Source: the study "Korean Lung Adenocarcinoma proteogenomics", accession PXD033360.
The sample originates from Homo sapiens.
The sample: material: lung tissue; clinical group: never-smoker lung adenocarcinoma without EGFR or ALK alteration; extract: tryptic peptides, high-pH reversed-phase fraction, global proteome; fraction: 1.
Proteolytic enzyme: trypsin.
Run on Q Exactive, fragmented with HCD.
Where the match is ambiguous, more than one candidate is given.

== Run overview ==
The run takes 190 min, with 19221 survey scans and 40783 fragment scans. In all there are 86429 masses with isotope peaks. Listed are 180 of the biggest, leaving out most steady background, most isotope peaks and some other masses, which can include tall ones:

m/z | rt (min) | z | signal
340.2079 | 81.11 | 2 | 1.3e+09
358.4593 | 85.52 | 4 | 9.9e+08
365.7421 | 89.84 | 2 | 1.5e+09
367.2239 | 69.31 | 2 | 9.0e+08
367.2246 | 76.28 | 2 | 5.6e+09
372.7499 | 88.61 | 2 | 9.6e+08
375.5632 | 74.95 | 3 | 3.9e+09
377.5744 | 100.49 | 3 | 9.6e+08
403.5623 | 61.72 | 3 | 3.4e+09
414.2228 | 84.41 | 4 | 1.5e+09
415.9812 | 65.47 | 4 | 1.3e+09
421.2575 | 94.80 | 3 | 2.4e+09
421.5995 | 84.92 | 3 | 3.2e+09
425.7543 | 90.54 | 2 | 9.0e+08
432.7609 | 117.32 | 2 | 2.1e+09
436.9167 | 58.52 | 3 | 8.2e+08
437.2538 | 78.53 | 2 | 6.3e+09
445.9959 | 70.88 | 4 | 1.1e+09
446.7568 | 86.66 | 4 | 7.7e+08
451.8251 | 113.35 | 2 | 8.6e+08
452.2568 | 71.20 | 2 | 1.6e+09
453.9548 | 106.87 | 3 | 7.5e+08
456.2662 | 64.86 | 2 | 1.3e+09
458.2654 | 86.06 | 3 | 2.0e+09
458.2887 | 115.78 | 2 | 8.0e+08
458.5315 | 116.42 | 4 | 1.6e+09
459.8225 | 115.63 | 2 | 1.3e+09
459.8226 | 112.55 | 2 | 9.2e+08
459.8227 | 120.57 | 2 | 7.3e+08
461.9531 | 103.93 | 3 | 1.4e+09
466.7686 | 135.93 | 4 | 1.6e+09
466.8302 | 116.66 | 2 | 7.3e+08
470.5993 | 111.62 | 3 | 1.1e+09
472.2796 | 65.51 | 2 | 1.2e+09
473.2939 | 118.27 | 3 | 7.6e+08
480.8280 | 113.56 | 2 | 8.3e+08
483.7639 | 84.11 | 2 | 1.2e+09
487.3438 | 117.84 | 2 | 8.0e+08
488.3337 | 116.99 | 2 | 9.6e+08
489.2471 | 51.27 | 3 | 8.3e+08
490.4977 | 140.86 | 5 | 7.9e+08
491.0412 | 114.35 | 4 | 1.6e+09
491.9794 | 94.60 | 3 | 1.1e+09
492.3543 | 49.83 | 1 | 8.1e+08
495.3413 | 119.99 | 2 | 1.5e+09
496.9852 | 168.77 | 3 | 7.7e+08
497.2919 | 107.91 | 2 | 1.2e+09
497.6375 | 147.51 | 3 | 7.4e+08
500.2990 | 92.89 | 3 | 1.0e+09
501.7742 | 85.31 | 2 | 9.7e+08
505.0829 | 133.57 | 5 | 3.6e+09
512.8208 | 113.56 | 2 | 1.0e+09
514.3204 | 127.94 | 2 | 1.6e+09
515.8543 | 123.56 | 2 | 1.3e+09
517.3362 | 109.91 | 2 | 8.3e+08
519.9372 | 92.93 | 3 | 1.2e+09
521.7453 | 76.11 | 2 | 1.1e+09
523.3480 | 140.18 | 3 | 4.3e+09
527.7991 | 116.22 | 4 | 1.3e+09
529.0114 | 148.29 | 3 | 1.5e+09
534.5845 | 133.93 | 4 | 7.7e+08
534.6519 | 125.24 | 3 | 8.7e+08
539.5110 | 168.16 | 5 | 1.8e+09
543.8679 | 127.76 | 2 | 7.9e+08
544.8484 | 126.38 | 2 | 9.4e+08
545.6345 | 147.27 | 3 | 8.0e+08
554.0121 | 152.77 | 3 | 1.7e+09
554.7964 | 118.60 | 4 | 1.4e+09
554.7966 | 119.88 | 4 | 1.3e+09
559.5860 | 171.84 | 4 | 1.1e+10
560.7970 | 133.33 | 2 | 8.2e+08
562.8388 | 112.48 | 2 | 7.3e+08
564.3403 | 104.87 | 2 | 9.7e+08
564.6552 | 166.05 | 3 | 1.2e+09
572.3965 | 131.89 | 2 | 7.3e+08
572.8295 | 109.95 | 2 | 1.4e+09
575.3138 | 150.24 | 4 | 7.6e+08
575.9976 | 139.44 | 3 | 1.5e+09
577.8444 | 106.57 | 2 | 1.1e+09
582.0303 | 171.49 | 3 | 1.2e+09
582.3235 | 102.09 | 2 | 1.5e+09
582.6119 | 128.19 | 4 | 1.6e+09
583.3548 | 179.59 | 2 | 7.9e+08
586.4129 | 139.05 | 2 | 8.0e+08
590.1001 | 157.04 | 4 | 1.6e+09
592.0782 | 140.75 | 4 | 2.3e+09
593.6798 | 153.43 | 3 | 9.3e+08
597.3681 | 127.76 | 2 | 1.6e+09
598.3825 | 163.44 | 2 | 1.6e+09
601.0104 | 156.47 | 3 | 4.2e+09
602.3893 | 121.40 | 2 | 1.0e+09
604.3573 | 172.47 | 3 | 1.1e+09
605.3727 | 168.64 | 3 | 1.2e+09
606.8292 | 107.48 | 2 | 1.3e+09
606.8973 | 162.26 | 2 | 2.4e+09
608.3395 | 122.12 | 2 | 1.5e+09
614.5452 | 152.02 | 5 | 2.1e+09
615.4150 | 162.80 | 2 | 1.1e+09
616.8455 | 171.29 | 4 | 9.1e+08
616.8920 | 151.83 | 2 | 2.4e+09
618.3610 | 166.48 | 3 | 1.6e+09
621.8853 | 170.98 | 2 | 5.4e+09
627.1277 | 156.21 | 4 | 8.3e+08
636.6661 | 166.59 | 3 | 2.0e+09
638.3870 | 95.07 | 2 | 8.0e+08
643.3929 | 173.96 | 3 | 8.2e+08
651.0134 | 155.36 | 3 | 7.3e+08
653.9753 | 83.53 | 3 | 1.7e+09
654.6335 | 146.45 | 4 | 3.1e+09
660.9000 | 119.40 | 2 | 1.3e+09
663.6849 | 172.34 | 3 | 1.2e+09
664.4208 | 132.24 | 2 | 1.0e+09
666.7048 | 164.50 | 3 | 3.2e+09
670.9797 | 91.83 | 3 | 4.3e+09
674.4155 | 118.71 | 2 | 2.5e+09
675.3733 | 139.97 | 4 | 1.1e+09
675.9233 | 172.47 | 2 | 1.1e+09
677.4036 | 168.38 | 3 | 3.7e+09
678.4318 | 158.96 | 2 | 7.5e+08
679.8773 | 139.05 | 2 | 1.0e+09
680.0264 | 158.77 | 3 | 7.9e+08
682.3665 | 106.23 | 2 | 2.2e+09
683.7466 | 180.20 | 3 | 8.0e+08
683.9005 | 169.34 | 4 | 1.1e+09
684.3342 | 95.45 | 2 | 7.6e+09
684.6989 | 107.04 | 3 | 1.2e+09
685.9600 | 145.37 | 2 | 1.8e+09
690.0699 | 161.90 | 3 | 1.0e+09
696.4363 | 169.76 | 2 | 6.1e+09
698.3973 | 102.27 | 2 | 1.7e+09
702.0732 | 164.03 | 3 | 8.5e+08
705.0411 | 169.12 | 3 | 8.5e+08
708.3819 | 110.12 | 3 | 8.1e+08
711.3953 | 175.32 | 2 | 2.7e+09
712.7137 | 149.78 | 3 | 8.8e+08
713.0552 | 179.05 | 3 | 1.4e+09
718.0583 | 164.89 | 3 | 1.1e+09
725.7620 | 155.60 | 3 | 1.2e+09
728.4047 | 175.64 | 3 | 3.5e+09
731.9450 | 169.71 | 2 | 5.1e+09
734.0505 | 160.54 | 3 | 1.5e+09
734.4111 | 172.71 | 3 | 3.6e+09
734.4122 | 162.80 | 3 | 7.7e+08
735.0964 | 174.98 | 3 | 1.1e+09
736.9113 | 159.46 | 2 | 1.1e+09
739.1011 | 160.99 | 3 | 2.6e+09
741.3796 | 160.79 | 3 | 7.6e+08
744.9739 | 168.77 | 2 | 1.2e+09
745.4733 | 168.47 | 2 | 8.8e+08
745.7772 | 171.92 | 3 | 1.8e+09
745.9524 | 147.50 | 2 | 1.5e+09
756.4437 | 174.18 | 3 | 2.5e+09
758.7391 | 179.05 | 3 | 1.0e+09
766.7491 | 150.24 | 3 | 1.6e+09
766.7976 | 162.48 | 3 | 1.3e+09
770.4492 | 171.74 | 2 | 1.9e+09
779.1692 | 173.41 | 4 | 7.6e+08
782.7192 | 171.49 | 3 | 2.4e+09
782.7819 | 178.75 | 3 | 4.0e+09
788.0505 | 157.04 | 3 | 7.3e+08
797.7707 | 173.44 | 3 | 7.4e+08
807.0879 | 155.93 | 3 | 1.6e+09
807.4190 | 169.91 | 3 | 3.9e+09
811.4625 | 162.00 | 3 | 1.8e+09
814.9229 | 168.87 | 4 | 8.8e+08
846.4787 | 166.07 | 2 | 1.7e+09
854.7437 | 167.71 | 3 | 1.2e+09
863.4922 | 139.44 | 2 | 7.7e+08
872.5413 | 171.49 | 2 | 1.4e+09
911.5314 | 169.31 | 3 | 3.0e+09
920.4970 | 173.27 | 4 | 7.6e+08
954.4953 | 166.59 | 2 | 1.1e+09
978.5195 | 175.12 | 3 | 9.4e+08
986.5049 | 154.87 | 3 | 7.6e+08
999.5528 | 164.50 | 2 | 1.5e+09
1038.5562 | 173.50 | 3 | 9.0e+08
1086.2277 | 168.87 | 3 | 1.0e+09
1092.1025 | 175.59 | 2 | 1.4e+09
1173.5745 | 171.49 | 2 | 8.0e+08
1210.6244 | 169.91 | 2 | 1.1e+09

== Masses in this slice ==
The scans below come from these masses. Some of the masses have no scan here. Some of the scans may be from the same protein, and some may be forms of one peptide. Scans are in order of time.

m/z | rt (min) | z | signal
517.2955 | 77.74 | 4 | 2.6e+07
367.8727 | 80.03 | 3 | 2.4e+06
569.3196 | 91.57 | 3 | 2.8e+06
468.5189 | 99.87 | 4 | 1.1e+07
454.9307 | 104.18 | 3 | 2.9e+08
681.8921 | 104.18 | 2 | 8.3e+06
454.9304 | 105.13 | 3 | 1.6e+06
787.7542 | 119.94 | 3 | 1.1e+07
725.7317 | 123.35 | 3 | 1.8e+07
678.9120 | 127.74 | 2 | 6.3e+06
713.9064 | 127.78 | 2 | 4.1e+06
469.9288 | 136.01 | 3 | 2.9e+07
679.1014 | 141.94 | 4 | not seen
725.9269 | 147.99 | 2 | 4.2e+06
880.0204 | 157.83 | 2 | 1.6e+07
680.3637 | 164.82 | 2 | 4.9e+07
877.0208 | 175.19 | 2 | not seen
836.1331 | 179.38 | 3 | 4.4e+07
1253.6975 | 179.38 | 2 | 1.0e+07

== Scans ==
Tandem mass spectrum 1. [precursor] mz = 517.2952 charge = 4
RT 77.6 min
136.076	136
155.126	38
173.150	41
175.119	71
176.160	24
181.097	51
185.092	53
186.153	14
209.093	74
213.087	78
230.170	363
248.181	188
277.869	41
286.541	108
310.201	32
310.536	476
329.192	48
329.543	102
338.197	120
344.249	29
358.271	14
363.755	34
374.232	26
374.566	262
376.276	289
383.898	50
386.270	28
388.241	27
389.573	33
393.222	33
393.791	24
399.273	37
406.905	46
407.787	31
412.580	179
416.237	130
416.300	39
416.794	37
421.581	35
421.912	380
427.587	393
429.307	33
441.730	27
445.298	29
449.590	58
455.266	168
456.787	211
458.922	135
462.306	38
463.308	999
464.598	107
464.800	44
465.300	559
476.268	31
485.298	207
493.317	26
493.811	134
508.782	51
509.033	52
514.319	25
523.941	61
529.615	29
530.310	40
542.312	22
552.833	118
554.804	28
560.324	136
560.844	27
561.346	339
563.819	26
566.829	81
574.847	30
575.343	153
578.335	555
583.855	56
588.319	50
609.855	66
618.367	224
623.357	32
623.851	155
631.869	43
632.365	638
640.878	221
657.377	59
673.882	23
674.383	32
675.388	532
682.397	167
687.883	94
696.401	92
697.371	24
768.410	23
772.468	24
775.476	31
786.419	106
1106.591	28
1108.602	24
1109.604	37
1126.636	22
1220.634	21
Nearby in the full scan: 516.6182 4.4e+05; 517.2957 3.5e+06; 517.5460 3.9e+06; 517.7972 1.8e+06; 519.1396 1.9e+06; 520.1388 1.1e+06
Identified fragments:
y1 +K[TMT6plex] 376.276
y2 +S 463.308
y3 +D 578.335
y4 +P 675.388
y4++ 338.197
b1 +[TMT6plex]-R 386.270
b3++ +K[TMT6plex]A 407.787
b4++ +D 465.300
b4+++ 310.536
b5++ +G 493.811
b5+++ 329.543
b6++ +Y 575.343
b6+++ 383.898
b7++ +N 632.365
b7+++ 421.912
b8+++ +Q 464.598
y2-H2O 445.298
y3-H2O 560.324
y4-H2O 657.377
y4-H2O++ 329.192
y5-NH3 786.419
y5-H2O++ 393.222
b2-NH3++ 363.755
b3-NH3++ 399.273
b4-NH3++ 456.787
b5-NH3++ 485.298
b6-NH3++ 566.829
b7-H2O++ 623.357
b7-NH3++ 623.851
b8-NH3++ 687.883
internal-PD-CO 185.092
internal-PD 213.087
imm(Y) 136.076
intact tag 230.170
First choice: [TMT6plex]-RK[TMT6plex]ADGYNQPDSK[TMT6plex] (99%)
Source protein: Heterogeneous nuclear ribonucleoprotein Q (SYNCRIP, O60506) (or a close relative)

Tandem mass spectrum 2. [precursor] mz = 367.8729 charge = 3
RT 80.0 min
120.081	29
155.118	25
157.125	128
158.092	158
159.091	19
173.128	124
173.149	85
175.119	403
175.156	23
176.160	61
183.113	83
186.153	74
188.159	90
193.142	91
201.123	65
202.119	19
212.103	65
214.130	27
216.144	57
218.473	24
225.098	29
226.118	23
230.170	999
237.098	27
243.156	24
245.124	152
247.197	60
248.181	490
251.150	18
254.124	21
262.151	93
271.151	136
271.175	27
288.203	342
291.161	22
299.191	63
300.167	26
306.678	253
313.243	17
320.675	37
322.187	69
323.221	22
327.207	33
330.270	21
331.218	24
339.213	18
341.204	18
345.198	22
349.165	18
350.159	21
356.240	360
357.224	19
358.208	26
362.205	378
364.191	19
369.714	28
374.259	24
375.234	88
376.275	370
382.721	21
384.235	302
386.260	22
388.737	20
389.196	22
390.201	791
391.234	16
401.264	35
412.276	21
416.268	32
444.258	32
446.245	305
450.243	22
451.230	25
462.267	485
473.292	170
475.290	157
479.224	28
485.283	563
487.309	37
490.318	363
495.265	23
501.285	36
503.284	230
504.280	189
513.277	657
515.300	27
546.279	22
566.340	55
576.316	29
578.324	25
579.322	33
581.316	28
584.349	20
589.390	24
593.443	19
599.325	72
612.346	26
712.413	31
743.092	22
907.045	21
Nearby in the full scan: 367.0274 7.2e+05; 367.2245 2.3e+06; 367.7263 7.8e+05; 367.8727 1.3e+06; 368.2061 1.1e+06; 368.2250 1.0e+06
Identified fragments:
y1 +R 175.119
y2 +S 262.151
y3 +L 375.234
y4 +S 462.267
y5 +H 599.325
y5++ 300.167
y6 +L 712.413
b1 +[TMT6plex]-C[Carbamidomethyl] 390.201
b2 +L 503.284
b3++ +H 320.675
b4++ +S 364.191
y1-NH3 158.092
y2-NH3 245.124
y3-H2O 357.224
y3-NH3 358.208
y4-H2O 444.258
y5-H2O 581.316
y5-H2O++ 291.161
a1 362.205
a2 475.290
a3 612.346
intact tag 230.170
First choice: [TMT6plex]-C[Carbamidomethyl]LHSLSR (99%)
Source protein: Armadillo repeat-containing protein 8 (ARMC8, Q8IUR7)

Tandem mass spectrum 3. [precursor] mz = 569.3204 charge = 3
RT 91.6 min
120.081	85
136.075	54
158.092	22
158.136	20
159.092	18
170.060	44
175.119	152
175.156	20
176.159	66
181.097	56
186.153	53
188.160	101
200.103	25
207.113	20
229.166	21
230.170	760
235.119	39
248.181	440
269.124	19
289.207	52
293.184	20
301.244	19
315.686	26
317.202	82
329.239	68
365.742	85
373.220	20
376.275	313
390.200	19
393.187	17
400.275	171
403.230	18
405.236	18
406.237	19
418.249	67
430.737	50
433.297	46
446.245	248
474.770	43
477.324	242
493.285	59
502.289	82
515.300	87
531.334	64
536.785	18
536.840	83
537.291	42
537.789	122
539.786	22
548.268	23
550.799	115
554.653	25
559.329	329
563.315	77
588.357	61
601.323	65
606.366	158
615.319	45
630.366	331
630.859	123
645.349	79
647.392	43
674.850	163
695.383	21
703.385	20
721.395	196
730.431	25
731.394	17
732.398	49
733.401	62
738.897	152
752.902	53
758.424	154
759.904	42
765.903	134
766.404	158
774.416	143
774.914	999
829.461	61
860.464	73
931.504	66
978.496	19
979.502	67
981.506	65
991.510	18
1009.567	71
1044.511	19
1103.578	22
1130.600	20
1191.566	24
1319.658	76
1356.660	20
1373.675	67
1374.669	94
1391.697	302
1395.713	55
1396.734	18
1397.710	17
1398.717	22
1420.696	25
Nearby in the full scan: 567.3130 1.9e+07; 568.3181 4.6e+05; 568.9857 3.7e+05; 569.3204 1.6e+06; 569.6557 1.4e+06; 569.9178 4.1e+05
Identified fragments:
y1 +K[TMT6plex] 376.275
y2 +T 477.324
y3 +E 606.366
y4 +D 721.395
y6++ +AR 474.770
y9++ +LAQ 630.859
y10++ +E 695.383
b1 +[TMT6plex]-S 317.202
b2 +E 446.245
b3 +L 559.329
b4 +A 630.366
b5 +Q 758.424
b6 +A 829.461
b7++ +R 493.285
b8++ +D 550.799
b9++ +E 615.319
y3-H2O 588.357
y4-H2O 703.385
y5-NH3 860.464
y5-NH3++ 430.737
y6-NH3 931.504
y8-NH3 1130.600
a1 289.207
a2 418.249
a3 531.334
a5 730.431
p-H2O+++ 563.315
intact tag 230.170
First choice: [TMT6plex]-SELAQARDETK[TMT6plex] (99%)
Source protein: Radixin (RDX, P35241)

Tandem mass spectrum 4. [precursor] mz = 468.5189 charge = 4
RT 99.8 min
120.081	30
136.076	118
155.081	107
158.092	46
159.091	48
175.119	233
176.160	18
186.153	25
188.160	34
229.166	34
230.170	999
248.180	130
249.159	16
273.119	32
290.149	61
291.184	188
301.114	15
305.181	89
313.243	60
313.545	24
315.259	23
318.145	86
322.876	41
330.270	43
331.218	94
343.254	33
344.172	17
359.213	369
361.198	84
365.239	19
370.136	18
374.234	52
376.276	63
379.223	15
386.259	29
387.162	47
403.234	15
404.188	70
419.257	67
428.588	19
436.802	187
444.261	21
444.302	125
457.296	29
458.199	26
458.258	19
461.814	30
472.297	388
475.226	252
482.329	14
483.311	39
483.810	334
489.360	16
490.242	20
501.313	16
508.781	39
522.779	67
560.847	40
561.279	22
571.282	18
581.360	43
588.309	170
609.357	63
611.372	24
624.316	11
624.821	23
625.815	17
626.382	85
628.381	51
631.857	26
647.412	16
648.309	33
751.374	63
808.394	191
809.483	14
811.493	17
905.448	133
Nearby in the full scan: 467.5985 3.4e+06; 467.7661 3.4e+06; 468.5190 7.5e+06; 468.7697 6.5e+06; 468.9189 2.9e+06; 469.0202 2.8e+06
Identified fragments:
y1 +R 175.119
y2 +D 290.149
y3 +N 404.188
y4 +A 475.226
y5 +L 588.309
y6 +Y 751.374
y7 +G 808.394
y8 +P 905.448
y9++ +K[TMT6plex] 631.857
b1 +[TMT6plex]-E 359.213
b2 +I 472.297
b3 +H 609.357
b3++ 305.181
b4++ +K[TMT6plex] 483.810
b4+++ 322.876
b6++ +PG 560.847
b6+++ 374.234
b7+++ +Y 428.588
y1-NH3 158.092
y2-NH3 273.119
y3-NH3 387.162
y4-NH3 458.199
y5-NH3 571.282
a1 331.218
a2 444.302
a3 581.360
internal-PG 155.081
internal-AND 301.114
internal-PGY 318.145
imm(Y) 136.076
intact tag 230.170
First choice: [TMT6plex]-EIHK[TMT6plex]PGYLANDR (99%)
Source protein: Radixin (RDX, P35241)

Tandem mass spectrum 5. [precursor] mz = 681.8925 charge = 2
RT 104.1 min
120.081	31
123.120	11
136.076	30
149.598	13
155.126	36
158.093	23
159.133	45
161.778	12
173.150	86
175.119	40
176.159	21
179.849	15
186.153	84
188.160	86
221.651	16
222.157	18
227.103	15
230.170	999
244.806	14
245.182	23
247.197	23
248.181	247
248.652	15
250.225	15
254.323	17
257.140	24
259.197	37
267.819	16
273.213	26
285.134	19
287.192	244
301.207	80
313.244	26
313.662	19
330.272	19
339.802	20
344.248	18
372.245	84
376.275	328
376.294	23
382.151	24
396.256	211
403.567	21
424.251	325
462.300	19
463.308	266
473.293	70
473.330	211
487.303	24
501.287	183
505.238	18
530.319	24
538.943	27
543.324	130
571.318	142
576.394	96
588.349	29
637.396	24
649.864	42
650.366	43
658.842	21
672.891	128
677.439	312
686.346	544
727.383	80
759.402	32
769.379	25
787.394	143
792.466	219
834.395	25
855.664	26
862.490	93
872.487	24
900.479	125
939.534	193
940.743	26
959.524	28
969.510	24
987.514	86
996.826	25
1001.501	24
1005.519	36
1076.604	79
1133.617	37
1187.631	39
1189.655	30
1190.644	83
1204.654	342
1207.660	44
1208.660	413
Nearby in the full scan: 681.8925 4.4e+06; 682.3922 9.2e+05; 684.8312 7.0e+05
Identified fragments:
y1 +K[TMT6plex] 376.275
y2 +S 463.308
y3 +L 576.394
y4 +T 677.439
y5 +D 792.466
y6 +F 939.534
b1 +[TMT6plex]-G 287.192
b2 +H 424.251
b3 +F 571.318
b4 +D 686.346
b5 +T 787.394
b6 +L 900.479
b7 +S 987.514
b5-H2O 769.379
a1 259.197
a2 396.256
a3 543.324
a5 759.402
a6 872.487
p-H2O++ 672.891
internal-HF-CO 257.140
internal-HF 285.134
imm(F) 120.081
intact tag 230.170
First choice: [TMT6plex]-GHFDTLSK[TMT6plex] (99%)
Source protein: Protein S100-A12 (S100A12, P80511)

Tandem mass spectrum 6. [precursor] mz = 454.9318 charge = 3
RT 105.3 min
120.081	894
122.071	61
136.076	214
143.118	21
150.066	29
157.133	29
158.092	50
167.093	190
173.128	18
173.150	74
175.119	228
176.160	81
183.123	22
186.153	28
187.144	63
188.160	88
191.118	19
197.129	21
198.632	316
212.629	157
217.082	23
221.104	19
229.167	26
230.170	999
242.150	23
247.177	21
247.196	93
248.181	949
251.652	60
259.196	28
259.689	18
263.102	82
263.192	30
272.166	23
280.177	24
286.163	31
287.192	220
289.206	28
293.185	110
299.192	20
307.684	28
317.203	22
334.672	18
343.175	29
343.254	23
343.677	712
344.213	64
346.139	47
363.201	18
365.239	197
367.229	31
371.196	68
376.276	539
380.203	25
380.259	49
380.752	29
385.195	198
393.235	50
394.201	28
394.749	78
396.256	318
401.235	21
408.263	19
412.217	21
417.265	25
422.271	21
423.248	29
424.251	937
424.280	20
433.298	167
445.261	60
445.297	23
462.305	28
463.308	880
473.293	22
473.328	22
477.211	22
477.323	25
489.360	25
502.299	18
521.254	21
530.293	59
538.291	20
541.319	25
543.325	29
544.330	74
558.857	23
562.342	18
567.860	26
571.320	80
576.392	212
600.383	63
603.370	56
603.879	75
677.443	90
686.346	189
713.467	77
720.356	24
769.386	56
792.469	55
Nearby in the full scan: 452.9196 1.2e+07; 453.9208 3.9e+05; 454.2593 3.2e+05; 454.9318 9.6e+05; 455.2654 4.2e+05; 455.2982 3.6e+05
The same neutral mass as scan 5, at another charge. Shared peaks include that scan's b2, b3, b4, y1, y2, y3, y4 and y5.
Identified fragments:
y1 +K[TMT6plex] 376.276
y2 +S 463.308
y3 +L 576.392
y4 +T 677.443
y5 +D 792.469
b1 +[TMT6plex]-G 287.192
b2 +H 424.251
b2++ 212.629
b3 +F 571.320
b3++ 286.163
b4 +D 686.346
b4++ 343.677
b5++ +T 394.201
y2-H2O 445.297
y7-NH3++ 530.293
b4-H2O++ 334.672
b5-H2O 769.386
b5-H2O++ 385.195
a1 259.196
a2 396.256
a3 543.325
internal-DT 217.082
internal-FD 263.102
imm(F) 120.081
intact tag 230.170
First choice: [TMT6plex]-GHFDTLSK[TMT6plex] (99%)
Source protein: Protein S100-A12 (S100A12, P80511)

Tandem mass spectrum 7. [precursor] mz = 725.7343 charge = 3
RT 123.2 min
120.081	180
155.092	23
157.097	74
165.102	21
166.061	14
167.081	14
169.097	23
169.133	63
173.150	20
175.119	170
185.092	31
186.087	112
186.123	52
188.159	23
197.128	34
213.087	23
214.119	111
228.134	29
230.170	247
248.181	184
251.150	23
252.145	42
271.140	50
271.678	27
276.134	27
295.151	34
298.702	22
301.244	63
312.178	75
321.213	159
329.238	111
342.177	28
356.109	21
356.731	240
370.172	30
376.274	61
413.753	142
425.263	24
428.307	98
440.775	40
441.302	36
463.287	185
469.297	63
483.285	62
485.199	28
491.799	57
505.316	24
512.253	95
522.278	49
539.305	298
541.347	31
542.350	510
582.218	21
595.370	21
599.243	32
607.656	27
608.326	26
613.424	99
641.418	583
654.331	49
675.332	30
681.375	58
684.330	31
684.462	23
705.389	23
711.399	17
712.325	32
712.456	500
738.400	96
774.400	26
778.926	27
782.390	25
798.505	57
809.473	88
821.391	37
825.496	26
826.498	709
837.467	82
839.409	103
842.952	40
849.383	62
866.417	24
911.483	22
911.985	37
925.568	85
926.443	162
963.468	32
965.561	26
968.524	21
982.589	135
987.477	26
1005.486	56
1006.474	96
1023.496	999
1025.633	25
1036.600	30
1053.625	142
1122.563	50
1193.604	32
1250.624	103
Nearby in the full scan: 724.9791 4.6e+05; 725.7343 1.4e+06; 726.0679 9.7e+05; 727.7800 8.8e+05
Identified fragments:
y1 +R 175.119
y2 +H 312.178
y3 +I 425.263
y4 +N 539.305
y5 +D 654.331
y6 +Q 782.390
y7 +G 839.409
y8 +S 926.443
y9 +P 1023.496
y9++ 512.253
y10 +V 1122.563
y11 +A 1193.604
y12 +G 1250.624
b1 +[TMT6plex]-V 329.238
b2 +V 428.307
b3 +N 542.350
b4 +V 641.418
b5 +A 712.456
b6 +N 826.498
b7 +V 925.568
b8 +G 982.589
b9 +A 1053.625
y2-NH3 295.151
y4-NH3 522.278
y9-H2O 1005.486
y9-NH3 1006.474
b6-NH3 809.473
b8-NH3 965.561
b9-NH3 1036.600
a1 301.244
a4 613.424
a5 684.462
a6 798.505
a9 1025.633
internal-VG 157.097
internal-PS-H2O 167.081
internal-VP-CO 169.133
internal-PS 185.092
internal-AN 186.087
internal-VN-CO 186.123
internal-VP 197.128
internal-VN 214.119
internal-NI 228.134
internal-IH 251.150
internal-NVG 271.140
internal-ANVG 342.177
internal-PSGQ 370.172
internal-PSGQD 485.199
internal-PSGQDN 599.243
intact tag 230.170
First choice: [TMT6plex]-VVNVANVGAVPSGQDNIHR (99%)
Source protein: AP-3 complex subunit beta-1 (AP3B1, O00203)

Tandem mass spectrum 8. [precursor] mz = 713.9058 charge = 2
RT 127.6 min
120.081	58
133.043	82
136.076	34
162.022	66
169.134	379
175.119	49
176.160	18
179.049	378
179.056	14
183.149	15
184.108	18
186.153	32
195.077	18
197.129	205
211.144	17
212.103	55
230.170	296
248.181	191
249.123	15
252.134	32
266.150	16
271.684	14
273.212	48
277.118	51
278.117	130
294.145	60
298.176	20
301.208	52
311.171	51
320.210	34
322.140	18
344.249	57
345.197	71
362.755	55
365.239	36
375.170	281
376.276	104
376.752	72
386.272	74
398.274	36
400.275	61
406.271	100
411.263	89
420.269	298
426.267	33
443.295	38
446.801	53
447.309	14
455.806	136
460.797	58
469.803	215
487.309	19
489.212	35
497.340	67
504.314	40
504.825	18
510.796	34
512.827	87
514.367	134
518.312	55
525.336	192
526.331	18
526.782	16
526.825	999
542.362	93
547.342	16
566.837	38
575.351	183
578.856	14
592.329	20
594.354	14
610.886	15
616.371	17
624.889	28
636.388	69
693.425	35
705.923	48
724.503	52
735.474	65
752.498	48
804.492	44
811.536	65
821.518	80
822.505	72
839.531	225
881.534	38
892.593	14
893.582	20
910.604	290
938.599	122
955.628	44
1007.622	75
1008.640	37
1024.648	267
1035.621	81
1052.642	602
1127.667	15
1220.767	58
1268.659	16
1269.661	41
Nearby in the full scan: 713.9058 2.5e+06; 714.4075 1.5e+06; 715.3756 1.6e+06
Identified fragments:
y1 +C[Carbamidomethyl] 179.049
y2 +V 278.117
y3 +P 375.170
y4 +N 489.212
b1 +[TMT6plex]-R 386.272
b2 +G 443.295
b3 +V 542.362
b5 +PL 752.498
b5++ 376.752
b6 +S 839.531
b6++ 420.269
b7 +V 938.599
b7++ 469.803
b8 +N 1052.642
b8++ 526.825
b9++ +P 575.351
b10++ +V 624.889
b2-NH3 426.267
b3-NH3 525.336
b5-NH3 735.474
b6-H2O 821.518
b6-NH3 822.505
b6-H2O++ 411.263
b7-H2O++ 460.797
b8-NH3 1035.621
b8-NH3++ 518.312
b9-NH3++ 566.837
b10-NH3++ 616.371
a3 514.367
a5 724.503
a6 811.536
a7 910.604
a8 1024.648
internal-VP-CO 169.134
internal-PL-CO 183.149
internal-NP-CO 184.108
internal-VP 197.129
internal-PL 211.144
internal-NP 212.103
internal-PLS 298.176
internal-VNP 311.171
imm(C(cam)) 133.043
intact tag 230.170
First choice: [TMT6plex]-RGVPLSVNPVC[Carbamidomethyl] (99%)
Source protein: Dihydropyrimidine dehydrogenase [NADP(+)] (DPYD, Q12882)

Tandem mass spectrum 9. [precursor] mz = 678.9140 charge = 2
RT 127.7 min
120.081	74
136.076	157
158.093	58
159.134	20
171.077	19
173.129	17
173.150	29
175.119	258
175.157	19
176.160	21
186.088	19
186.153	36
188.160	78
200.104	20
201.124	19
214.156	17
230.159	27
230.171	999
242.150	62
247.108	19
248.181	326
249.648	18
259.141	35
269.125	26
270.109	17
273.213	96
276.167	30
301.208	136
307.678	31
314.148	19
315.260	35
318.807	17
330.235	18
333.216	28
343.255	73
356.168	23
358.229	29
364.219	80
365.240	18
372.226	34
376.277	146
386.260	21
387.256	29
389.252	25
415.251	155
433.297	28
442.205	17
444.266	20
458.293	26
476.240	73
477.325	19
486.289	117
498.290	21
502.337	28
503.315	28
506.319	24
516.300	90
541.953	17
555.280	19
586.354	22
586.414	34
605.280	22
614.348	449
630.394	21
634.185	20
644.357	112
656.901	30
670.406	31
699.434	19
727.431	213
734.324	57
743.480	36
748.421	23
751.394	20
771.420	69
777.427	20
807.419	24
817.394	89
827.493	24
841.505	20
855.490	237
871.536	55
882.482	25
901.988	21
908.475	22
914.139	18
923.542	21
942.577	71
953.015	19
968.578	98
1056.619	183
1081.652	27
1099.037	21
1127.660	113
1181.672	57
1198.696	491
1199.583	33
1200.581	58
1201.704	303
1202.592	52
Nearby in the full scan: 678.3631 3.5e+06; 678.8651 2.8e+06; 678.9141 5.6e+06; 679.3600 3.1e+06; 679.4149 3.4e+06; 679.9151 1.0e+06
Identified fragments:
y1 +R 175.119
y2 +T 276.167
y3 +L 389.252
y4 +I 502.337
y5 +Q 630.394
y6 +I 743.480
y7 +Q 871.536
y8 +A 942.577
y9 +N 1056.619
b1 +[TMT6plex]-A 301.208
b2 +N 415.251
b3 +A 486.289
b4 +Q 614.348
b5 +I 727.431
b6 +Q 855.490
b7 +I 968.578
b8 +L 1081.652
y1-NH3 158.093
y2-NH3 259.141
y3-NH3 372.226
a1 273.213
a2 387.256
a3 458.293
a4 586.354
a5 699.434
a6 827.493
p-NH3++ 670.406
internal-NAQ 314.148
intact tag 230.171
First choice: [TMT6plex]-ANAQIQILTR (99%)
Source protein: C-type lectin domain family 4 member K (CD207, Q9UJ71)

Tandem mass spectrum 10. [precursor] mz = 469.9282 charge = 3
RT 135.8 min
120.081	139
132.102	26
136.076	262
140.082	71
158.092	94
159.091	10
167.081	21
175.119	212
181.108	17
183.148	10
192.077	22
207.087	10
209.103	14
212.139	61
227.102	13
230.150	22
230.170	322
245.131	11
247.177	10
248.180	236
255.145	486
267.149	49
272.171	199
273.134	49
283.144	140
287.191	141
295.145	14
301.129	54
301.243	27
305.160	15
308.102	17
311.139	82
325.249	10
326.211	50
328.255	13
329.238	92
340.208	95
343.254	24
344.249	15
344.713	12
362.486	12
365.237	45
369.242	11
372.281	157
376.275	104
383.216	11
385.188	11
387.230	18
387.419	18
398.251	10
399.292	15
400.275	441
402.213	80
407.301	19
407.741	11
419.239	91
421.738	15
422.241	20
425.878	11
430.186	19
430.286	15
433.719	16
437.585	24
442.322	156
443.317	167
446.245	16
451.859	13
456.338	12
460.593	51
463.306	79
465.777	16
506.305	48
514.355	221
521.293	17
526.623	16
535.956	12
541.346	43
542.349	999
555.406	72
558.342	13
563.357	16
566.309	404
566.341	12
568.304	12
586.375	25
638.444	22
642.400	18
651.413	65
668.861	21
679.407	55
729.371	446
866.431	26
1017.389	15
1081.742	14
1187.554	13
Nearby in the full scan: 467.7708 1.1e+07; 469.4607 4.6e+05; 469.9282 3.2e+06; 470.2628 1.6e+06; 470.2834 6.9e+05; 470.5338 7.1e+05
Identified fragments:
y1 +R 175.119
y2 +P 272.171
y3 +F 419.239
y4 +F 566.309
y5 +Y 729.371
y6 +H 866.431
y6++ 433.719
b1 +[TMT6plex]-G 287.191
b2 +L 400.275
b4 +AA 542.349
b5 +H 679.407
b5++ 340.208
b6++ +Y 421.738
y1-NH3 158.092
y2-NH3 255.145
y3-NH3 402.213
a2 372.281
a3 443.317
a4 514.355
a5 651.413
internal-AH-CO 181.108
internal-AH 209.103
internal-FF-CO 267.149
internal-HY-CO 273.134
internal-YF-CO 283.144
internal-FF 295.145
internal-HY 301.129
internal-YF 311.139
imm(F) 120.081
imm(Y) 136.076
intact tag 230.170
First choice: [TMT6plex]-GLAAHYFFPR (99%)
Source protein: AP-3 complex subunit beta-1 (AP3B1, O00203)

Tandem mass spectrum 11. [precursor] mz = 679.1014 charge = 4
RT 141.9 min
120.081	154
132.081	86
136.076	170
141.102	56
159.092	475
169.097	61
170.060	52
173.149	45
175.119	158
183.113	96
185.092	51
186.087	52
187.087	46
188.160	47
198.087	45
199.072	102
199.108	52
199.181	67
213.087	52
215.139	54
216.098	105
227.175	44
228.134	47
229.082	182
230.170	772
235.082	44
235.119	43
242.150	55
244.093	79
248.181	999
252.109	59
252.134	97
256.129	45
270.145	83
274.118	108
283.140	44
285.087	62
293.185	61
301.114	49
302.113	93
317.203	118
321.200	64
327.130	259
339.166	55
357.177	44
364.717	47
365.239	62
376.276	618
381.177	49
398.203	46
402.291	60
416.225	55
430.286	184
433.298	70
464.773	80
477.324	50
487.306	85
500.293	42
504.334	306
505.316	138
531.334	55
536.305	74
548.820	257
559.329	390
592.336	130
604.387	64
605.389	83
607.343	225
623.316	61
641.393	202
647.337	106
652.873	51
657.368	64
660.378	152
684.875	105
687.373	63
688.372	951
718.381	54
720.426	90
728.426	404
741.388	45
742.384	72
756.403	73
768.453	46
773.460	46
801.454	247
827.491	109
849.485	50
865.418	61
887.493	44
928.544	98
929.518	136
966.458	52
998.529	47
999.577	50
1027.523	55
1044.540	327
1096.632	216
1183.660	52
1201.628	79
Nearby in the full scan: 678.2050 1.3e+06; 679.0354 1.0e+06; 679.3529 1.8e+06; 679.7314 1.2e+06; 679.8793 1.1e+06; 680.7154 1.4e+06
Identified fragments:
y1 +K[TMT6plex] 376.276
y2 +Q 504.334
y3 +H 641.393
y3++ 321.200
y4 +S 728.426
y4++ 364.717
y5 +V 827.491
y6 +T 928.544
y6++ 464.773
y7 +A 999.577
y7++ 500.293
y8 +P 1096.632
y8++ 548.820
y9 +S 1183.660
y9++ 592.336
y11++ +GQ 684.875
y12++ +D 742.384
b1 +[TMT6plex]-S 317.203
b2 +I 430.286
b3 +E 559.329
b4 +E 688.372
b5 +L 801.454
b6 +Q 929.518
b7 +D 1044.540
y2-NH3 487.306
b7-NH3 1027.523
a2 402.291
a3 531.334
a4 660.378
a5 773.460
internal-PA-CO 141.102
internal-PA 169.097
internal-SP 185.092
internal-GQ 186.087
internal-QS-H2O 198.087
internal-QS 216.098
internal-LQ 242.150
internal-QD 244.093
internal-PAT-H2O 252.134
internal-SPA 256.129
internal-PAT 270.145
internal-DW-CO 274.118
internal-DGQ 301.114
internal-DW 302.113
internal-LQD 357.177
imm(W) 159.092
intact tag 230.170
First choice: [TMT6plex]-SIEELQDWDGQSPATVSHQK[TMT6plex] (99%)
Source protein: Dihydropyrimidine dehydrogenase [NADP(+)] (DPYD, Q12882)

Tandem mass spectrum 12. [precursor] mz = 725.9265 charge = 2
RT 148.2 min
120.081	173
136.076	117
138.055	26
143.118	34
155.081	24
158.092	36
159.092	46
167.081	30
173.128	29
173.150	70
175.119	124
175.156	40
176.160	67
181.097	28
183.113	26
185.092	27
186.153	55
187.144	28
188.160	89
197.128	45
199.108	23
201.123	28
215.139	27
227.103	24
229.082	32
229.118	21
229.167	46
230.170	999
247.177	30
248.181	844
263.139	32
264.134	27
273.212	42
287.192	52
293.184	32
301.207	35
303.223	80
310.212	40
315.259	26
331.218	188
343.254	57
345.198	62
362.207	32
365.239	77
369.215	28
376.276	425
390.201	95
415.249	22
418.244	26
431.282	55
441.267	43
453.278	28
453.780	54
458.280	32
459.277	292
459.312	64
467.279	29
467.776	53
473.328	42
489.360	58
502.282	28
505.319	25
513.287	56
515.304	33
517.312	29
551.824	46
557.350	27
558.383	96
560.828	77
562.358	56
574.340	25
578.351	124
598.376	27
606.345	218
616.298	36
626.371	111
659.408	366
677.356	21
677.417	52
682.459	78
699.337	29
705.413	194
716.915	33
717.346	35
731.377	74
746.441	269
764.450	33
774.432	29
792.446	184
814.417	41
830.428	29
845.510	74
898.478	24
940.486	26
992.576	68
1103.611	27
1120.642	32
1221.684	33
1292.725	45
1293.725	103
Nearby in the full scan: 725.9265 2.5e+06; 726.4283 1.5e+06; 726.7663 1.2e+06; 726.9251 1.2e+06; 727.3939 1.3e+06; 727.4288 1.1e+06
Identified fragments:
y1 +K[TMT6plex] 376.276
y2 +W 562.358
y3 +P 659.408
y4 +S 746.441
y5 +V 845.510
y6 +F 992.576
y7 +Q 1120.642
y7++ 560.828
b1 +[TMT6plex]-T 331.218
b2 +Q 459.277
b3 +F 606.345
b4 +V 705.413
b5 +S 792.446
y7-NH3 1103.611
b2-H2O 441.267
b5-H2O 774.432
a1 303.223
a2 431.282
a3 578.351
a4 677.417
a5 764.450
p-H2O++ 716.915
imm(F) 120.081
imm(W) 159.092
intact tag 230.170
First choice: [TMT6plex]-TQFVSPWK[TMT6plex] (99%)
Source protein: AP-3 complex subunit beta-1 (AP3B1, O00203)

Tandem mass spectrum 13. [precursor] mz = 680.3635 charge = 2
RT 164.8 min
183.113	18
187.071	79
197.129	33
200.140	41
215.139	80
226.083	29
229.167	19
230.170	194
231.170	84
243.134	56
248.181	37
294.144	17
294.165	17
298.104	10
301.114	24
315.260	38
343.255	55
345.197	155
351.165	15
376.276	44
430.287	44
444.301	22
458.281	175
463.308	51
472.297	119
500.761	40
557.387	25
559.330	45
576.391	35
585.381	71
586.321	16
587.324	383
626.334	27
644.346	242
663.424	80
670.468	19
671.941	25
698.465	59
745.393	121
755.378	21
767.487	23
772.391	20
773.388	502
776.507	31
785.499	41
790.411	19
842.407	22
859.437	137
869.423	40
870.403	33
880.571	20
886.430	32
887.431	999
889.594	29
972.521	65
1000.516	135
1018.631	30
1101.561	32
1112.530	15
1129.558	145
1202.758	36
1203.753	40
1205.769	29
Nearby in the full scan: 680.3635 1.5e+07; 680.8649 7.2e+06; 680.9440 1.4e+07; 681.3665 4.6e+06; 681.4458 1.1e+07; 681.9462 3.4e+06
Identified fragments:
y2 +IV 231.170
b1 +[TMT6plex]-D 345.197
b2 +L 458.281
b3 +E 587.324
b4 +G 644.346
b5 +E 773.388
b6 +N 887.431
b7 +I 1000.516
b8 +E 1129.558
b4-H2O 626.334
b5-H2O 755.378
b6-H2O 869.423
b6-NH3 870.403
b8-NH3 1112.530
a2 430.287
a3 559.330
a5 745.393
a6 859.437
a7 972.521
a8 1101.561
internal-EG 187.071
internal-LE-CO 215.139
internal-LE 243.134
internal-GEN 301.114
intact tag 230.170
First choice: [TMT6plex]-DLEGENIEIV (99%)
Source protein: Heterogeneous nuclear ribonucleoprotein Q (SYNCRIP, O60506)

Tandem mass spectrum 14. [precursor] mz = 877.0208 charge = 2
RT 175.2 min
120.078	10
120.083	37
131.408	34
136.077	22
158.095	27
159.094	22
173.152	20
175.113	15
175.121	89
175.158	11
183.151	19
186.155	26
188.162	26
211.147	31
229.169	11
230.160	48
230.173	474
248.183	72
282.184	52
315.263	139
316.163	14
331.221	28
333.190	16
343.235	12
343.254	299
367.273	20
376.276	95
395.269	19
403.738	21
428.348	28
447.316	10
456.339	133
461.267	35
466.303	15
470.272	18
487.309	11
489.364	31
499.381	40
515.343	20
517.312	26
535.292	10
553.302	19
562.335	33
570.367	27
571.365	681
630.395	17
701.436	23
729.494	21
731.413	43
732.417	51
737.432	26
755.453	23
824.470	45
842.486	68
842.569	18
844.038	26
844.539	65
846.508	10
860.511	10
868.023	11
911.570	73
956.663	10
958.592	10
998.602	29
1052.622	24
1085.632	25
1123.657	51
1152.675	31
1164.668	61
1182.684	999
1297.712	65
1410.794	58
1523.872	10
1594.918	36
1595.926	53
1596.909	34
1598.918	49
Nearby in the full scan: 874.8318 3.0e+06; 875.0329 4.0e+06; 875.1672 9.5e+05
Identified fragments:
y1 +R 175.121
y3 +SA 333.190
y5 +AL 517.312
y6 +L 630.395
y7 +A 701.436
y9 +PL 911.570
y10 +S 998.602
y11 +S 1085.632
y12 +P 1182.684
y13 +D 1297.712
y14 +L 1410.794
b1 +[TMT6plex]-L 343.254
b2 +L 456.339
b3 +D 571.365
b5 +PS 755.453
b6 +S 842.486
b8 +PL 1052.622
b9 +A 1123.657
y1-NH3 158.095
y3-NH3 316.163
y12-H2O 1164.668
b5-H2O 737.432
b6-H2O 824.470
a1 315.263
a2 428.348
p-H2O++ 868.023
internal-PL-CO 183.151
internal-PL 211.147
internal-PLA 282.184
internal-PLAL 395.269
internal-PLALA 466.303
internal-PSSPLA 553.302
intact tag 230.173
First choice: [TMT6plex]-LLDPSSPLALALSAR (99%)
Source protein: SH3 and multiple ankyrin repeat domains protein 2 (SHANK2, Q9UPX8)

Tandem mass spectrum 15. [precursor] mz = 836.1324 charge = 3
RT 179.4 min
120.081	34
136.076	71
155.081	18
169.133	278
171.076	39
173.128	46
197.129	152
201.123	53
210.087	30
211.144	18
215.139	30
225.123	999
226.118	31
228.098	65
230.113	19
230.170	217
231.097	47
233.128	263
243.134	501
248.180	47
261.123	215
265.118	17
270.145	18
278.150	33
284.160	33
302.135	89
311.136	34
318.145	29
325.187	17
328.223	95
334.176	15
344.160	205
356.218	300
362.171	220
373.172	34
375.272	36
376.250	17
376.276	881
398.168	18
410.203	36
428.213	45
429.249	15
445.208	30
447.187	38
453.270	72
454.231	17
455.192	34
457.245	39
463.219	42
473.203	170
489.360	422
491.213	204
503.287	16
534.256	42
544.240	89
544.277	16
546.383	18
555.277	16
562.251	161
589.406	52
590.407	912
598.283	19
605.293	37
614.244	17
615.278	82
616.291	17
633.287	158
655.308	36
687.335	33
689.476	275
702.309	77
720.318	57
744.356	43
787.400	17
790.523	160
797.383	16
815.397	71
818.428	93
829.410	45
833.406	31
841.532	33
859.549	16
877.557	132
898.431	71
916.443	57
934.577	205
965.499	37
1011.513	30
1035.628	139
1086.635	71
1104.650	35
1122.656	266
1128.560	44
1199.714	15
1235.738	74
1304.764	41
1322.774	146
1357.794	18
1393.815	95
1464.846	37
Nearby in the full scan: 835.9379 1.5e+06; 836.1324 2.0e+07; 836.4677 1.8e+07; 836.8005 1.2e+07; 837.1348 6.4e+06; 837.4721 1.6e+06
Identified fragments:
y1 +K[TMT6plex] 376.276
y2 +I 489.360
y3 +T 590.407
y4 +V 689.476
y5 +T 790.523
y6 +S 877.557
y7 +G 934.577
y8 +T 1035.628
y9 +S 1122.656
y10 +L 1235.738
y11 +S 1322.774
y12 +A 1393.815
y13 +A 1464.846
b2 +[Acetyl]-SL 243.134
b3 +L 356.218
b4 +P 453.270
y6-H2O 859.549
y9-H2O 1104.650
y11-H2O 1304.764
b2-H2O 225.123
a2 215.139
a3 328.223
internal-PV-CO 169.133
internal-SL-CO 173.128
internal-PV 197.129
internal-SL 201.123
internal-LP 211.144
internal-AAS 230.113
internal-TE 231.097
internal-PY-CO 233.128
internal-PY 261.123
internal-YT 265.118
internal-TEA 302.135
internal-PYT-H2O 344.160
internal-PYT 362.171
internal-TEAA 373.172
internal-PVPY 457.245
internal-PYTE 491.213
internal-PYTEA 562.251
internal-PYTEAA 633.287
internal-PVPYTE 687.335
imm(Y) 136.076
intact tag 230.170
First choice: [Acetyl]-SLLPVPYTEAASLSTGSTVTIK[TMT6plex] (99%)
Source protein: Galectin-10 (CLC, Q05315)

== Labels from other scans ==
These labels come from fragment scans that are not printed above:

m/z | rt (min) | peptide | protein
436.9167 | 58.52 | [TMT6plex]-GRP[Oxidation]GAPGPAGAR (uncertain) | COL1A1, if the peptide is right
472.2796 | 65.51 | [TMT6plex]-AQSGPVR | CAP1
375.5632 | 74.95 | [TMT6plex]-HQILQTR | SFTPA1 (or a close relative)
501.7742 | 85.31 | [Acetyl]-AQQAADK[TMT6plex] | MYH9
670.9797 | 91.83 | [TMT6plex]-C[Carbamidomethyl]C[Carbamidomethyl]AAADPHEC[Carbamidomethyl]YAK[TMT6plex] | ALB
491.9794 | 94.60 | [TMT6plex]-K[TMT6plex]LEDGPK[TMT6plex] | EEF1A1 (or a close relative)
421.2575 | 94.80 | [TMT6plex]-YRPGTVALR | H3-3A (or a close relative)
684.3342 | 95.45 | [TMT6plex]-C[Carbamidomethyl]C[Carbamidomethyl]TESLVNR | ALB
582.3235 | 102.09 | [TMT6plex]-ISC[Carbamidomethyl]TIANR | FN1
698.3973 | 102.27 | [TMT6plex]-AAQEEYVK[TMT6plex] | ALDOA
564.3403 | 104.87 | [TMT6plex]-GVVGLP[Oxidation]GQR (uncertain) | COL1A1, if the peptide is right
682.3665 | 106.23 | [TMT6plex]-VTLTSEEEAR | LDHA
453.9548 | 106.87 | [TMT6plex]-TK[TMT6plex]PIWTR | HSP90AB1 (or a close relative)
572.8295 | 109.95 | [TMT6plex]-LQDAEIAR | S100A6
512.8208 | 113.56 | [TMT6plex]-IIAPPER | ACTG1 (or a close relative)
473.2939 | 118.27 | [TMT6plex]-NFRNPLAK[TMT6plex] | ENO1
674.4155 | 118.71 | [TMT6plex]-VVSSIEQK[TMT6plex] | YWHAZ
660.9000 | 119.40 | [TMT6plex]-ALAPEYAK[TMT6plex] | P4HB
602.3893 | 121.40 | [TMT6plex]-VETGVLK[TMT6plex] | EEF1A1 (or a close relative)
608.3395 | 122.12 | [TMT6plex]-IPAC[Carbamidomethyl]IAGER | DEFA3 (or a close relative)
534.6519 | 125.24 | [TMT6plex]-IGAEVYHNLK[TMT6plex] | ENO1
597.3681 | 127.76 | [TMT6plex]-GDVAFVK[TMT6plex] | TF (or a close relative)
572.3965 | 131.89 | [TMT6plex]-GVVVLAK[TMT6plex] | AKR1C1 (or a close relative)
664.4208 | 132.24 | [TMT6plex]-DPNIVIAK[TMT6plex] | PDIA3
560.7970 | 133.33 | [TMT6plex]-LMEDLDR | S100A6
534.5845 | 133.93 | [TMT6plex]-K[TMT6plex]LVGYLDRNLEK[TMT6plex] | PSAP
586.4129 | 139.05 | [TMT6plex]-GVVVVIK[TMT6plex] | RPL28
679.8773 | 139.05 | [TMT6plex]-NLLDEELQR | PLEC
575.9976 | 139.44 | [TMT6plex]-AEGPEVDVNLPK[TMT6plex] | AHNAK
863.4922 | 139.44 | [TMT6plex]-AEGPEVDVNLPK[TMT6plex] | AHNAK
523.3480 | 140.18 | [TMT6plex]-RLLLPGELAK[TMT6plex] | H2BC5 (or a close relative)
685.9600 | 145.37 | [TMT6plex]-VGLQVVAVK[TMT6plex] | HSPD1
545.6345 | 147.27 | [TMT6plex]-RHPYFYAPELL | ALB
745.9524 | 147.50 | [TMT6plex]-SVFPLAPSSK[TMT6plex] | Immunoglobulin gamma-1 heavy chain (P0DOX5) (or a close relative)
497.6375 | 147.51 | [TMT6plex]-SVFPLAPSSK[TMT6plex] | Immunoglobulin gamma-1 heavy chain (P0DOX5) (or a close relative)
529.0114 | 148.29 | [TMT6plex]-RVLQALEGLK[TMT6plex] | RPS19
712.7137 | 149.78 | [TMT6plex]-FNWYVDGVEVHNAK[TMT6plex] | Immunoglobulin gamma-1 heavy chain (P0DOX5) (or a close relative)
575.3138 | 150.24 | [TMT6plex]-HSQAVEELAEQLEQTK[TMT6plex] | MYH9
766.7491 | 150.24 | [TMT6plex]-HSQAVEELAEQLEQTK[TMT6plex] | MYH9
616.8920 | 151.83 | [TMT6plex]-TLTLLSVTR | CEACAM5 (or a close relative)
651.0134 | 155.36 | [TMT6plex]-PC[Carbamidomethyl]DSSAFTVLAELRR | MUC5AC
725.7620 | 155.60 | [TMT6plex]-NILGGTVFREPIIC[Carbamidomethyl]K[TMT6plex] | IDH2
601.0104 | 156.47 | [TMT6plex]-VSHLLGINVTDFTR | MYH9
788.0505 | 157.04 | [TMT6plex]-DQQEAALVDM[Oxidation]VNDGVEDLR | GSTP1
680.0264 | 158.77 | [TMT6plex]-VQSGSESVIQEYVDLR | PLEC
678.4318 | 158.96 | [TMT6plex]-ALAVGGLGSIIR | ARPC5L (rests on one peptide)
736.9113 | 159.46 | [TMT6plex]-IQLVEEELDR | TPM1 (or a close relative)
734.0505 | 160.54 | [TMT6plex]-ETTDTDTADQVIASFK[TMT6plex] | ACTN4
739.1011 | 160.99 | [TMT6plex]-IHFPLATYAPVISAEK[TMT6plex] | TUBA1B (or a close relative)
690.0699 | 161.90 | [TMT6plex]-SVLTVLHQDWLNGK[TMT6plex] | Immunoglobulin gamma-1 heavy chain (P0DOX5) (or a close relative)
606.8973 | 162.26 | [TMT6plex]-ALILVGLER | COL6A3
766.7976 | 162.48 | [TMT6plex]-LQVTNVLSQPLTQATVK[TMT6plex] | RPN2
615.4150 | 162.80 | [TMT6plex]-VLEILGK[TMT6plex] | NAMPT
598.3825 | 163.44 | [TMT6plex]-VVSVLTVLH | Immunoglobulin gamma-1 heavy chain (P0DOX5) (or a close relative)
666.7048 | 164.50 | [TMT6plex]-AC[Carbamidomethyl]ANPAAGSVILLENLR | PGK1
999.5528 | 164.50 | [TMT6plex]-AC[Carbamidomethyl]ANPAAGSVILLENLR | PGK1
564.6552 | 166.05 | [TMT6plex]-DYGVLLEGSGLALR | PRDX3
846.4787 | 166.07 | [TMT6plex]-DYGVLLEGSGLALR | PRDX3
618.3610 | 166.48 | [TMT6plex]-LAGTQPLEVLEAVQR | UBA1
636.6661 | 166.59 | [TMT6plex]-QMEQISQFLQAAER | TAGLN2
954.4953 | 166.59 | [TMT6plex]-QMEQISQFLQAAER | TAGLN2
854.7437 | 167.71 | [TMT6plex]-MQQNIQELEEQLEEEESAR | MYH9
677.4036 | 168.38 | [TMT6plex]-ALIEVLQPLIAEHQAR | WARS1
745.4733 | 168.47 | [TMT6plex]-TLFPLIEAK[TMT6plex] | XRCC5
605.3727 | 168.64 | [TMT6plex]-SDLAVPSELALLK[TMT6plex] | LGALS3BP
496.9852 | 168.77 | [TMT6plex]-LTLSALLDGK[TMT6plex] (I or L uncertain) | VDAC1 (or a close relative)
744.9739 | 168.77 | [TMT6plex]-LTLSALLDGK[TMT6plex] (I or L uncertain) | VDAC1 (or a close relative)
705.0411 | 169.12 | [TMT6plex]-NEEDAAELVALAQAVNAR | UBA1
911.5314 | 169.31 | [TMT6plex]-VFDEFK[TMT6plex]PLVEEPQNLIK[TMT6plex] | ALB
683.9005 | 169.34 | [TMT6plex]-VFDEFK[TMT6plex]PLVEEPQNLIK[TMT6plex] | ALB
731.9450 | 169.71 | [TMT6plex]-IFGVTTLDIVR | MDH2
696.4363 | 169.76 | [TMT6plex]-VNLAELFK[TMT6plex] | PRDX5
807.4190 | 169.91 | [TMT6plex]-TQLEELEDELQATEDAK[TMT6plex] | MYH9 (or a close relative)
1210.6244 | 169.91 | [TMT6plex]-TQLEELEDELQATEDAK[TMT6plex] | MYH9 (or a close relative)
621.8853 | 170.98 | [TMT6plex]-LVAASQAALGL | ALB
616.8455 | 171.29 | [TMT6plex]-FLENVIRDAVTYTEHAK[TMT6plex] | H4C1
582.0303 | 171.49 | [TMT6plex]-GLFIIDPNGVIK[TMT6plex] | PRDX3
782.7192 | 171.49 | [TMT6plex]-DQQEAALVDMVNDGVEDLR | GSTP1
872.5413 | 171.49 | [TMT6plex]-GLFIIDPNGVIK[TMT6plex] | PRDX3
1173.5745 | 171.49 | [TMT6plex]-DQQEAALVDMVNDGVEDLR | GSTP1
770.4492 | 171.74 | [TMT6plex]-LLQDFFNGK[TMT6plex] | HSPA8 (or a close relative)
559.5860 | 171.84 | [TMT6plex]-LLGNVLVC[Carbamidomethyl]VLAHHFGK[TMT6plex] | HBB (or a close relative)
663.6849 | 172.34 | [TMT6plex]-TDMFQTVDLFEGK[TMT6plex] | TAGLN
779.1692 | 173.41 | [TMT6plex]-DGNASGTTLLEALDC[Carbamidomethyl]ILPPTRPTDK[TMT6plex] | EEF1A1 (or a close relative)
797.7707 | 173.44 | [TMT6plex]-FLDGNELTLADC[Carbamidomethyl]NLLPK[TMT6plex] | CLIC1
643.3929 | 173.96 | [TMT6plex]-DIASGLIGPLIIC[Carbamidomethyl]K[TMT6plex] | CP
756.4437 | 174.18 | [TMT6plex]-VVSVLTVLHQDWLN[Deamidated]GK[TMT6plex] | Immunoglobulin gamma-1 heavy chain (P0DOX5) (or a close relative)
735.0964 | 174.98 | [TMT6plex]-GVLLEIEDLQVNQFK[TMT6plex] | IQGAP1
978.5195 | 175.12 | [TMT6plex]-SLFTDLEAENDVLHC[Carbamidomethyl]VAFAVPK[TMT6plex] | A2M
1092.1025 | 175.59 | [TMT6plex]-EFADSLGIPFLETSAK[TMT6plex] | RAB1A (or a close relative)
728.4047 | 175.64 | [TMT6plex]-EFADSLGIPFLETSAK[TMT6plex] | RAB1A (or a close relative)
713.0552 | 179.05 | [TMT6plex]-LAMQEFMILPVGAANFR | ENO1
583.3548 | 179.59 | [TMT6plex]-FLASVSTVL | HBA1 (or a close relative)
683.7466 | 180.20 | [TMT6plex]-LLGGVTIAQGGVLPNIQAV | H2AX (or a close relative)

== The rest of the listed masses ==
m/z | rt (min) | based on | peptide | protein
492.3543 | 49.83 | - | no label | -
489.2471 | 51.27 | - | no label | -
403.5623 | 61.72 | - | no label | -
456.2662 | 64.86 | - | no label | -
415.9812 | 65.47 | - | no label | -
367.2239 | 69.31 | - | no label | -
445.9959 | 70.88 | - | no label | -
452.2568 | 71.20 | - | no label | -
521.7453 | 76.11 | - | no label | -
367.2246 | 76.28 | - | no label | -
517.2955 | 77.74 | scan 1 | [TMT6plex]-RK[TMT6plex]ADGYNQPDSK[TMT6plex] | SYNCRIP (or a close relative)
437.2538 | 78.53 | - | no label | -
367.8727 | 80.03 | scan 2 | [TMT6plex]-C[Carbamidomethyl]LHSLSR | ARMC8
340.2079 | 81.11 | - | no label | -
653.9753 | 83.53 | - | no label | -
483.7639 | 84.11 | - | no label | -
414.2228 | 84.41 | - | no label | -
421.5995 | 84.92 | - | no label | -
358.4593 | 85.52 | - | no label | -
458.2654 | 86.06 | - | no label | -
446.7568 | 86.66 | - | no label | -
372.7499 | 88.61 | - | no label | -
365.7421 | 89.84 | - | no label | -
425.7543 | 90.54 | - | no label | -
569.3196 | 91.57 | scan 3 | [TMT6plex]-SELAQARDETK[TMT6plex] | RDX
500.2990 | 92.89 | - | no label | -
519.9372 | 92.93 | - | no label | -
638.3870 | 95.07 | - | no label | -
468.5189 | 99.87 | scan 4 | [TMT6plex]-EIHK[TMT6plex]PGYLANDR | RDX
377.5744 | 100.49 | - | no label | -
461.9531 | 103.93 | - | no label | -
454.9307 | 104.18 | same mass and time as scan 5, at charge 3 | [TMT6plex]-GHFDTLSK[TMT6plex] | S100A12
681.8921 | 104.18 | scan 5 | [TMT6plex]-GHFDTLSK[TMT6plex] | S100A12
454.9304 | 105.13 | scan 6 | [TMT6plex]-GHFDTLSK[TMT6plex] | S100A12
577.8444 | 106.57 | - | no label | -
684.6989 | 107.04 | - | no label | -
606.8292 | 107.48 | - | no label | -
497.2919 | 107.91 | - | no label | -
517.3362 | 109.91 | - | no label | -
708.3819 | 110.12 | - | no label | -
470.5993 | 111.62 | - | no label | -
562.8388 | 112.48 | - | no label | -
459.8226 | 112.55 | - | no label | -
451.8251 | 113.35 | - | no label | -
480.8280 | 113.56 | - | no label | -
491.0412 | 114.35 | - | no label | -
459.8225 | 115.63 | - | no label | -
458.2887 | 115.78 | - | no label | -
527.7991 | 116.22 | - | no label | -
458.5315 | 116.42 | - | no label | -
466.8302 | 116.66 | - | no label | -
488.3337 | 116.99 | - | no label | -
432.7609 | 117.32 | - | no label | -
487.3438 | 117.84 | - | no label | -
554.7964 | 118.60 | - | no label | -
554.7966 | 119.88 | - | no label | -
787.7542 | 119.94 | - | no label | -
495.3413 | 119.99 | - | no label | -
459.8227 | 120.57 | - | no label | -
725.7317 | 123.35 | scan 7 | [TMT6plex]-VVNVANVGAVPSGQDNIHR | AP3B1
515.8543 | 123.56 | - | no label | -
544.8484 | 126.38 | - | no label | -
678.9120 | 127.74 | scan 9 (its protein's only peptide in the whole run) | [TMT6plex]-ANAQIQILTR | CD207 (rests on one peptide)
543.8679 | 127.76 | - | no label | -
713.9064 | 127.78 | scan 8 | [TMT6plex]-RGVPLSVNPVC[Carbamidomethyl] | DPYD
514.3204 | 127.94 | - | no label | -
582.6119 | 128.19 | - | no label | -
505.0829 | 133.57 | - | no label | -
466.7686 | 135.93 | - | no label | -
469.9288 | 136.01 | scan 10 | [TMT6plex]-GLAAHYFFPR | AP3B1
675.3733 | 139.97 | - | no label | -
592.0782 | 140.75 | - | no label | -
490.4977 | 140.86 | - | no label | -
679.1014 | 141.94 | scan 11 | [TMT6plex]-SIEELQDWDGQSPATVSHQK[TMT6plex] | DPYD
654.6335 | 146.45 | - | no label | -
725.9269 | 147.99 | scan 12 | [TMT6plex]-TQFVSPWK[TMT6plex] | AP3B1
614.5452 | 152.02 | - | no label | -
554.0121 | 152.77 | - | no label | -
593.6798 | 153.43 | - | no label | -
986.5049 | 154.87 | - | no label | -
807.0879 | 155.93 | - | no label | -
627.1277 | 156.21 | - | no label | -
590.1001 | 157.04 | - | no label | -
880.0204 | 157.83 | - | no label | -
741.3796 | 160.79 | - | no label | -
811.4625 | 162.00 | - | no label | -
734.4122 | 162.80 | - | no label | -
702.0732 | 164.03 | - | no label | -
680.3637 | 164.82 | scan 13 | [TMT6plex]-DLEGENIEIV | SYNCRIP
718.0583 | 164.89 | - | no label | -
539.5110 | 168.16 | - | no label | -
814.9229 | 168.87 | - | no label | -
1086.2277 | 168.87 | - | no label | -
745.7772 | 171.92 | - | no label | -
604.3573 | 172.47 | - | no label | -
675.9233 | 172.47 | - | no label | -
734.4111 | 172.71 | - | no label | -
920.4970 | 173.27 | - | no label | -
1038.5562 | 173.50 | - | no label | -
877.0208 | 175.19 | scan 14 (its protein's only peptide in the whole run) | [TMT6plex]-LLDPSSPLALALSAR | SHANK2 (rests on one peptide)
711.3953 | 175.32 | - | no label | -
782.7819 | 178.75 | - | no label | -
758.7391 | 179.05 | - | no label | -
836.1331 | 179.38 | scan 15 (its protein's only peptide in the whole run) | [Acetyl]-SLLPVPYTEAASLSTGSTVTIK[TMT6plex] | CLC (rests on one peptide)
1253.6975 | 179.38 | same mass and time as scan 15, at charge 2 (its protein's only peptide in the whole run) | [Acetyl]-SLLPVPYTEAASLSTGSTVTIK[TMT6plex] | CLC (rests on one peptide)

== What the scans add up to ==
- Scans 1 and 13: 2 peptides of Heterogeneous nuclear ribonucleoprotein Q (SYNCRIP, O60506). These scans cover residues 395-404 and 565-576 of its 623 residues. 1 of the peptides could also come from a close relative.
- Scans 3 and 4: 2 peptides of Radixin (RDX, P35241). These scans cover residues 140-151 and 533-543 of its 583 residues.
- Scans 7, 10 and 12: 3 peptides of AP-3 complex subunit beta-1 (AP3B1, O00203). These scans cover residues 254-261, 881-890 and 1026-1044 of its 1094 residues.
- Scans 8 and 11: 2 peptides of Dihydropyrimidine dehydrogenase [NADP(+)] (DPYD, Q12882). These scans cover residues 842-861 and 1015-1025 of its 1025 residues.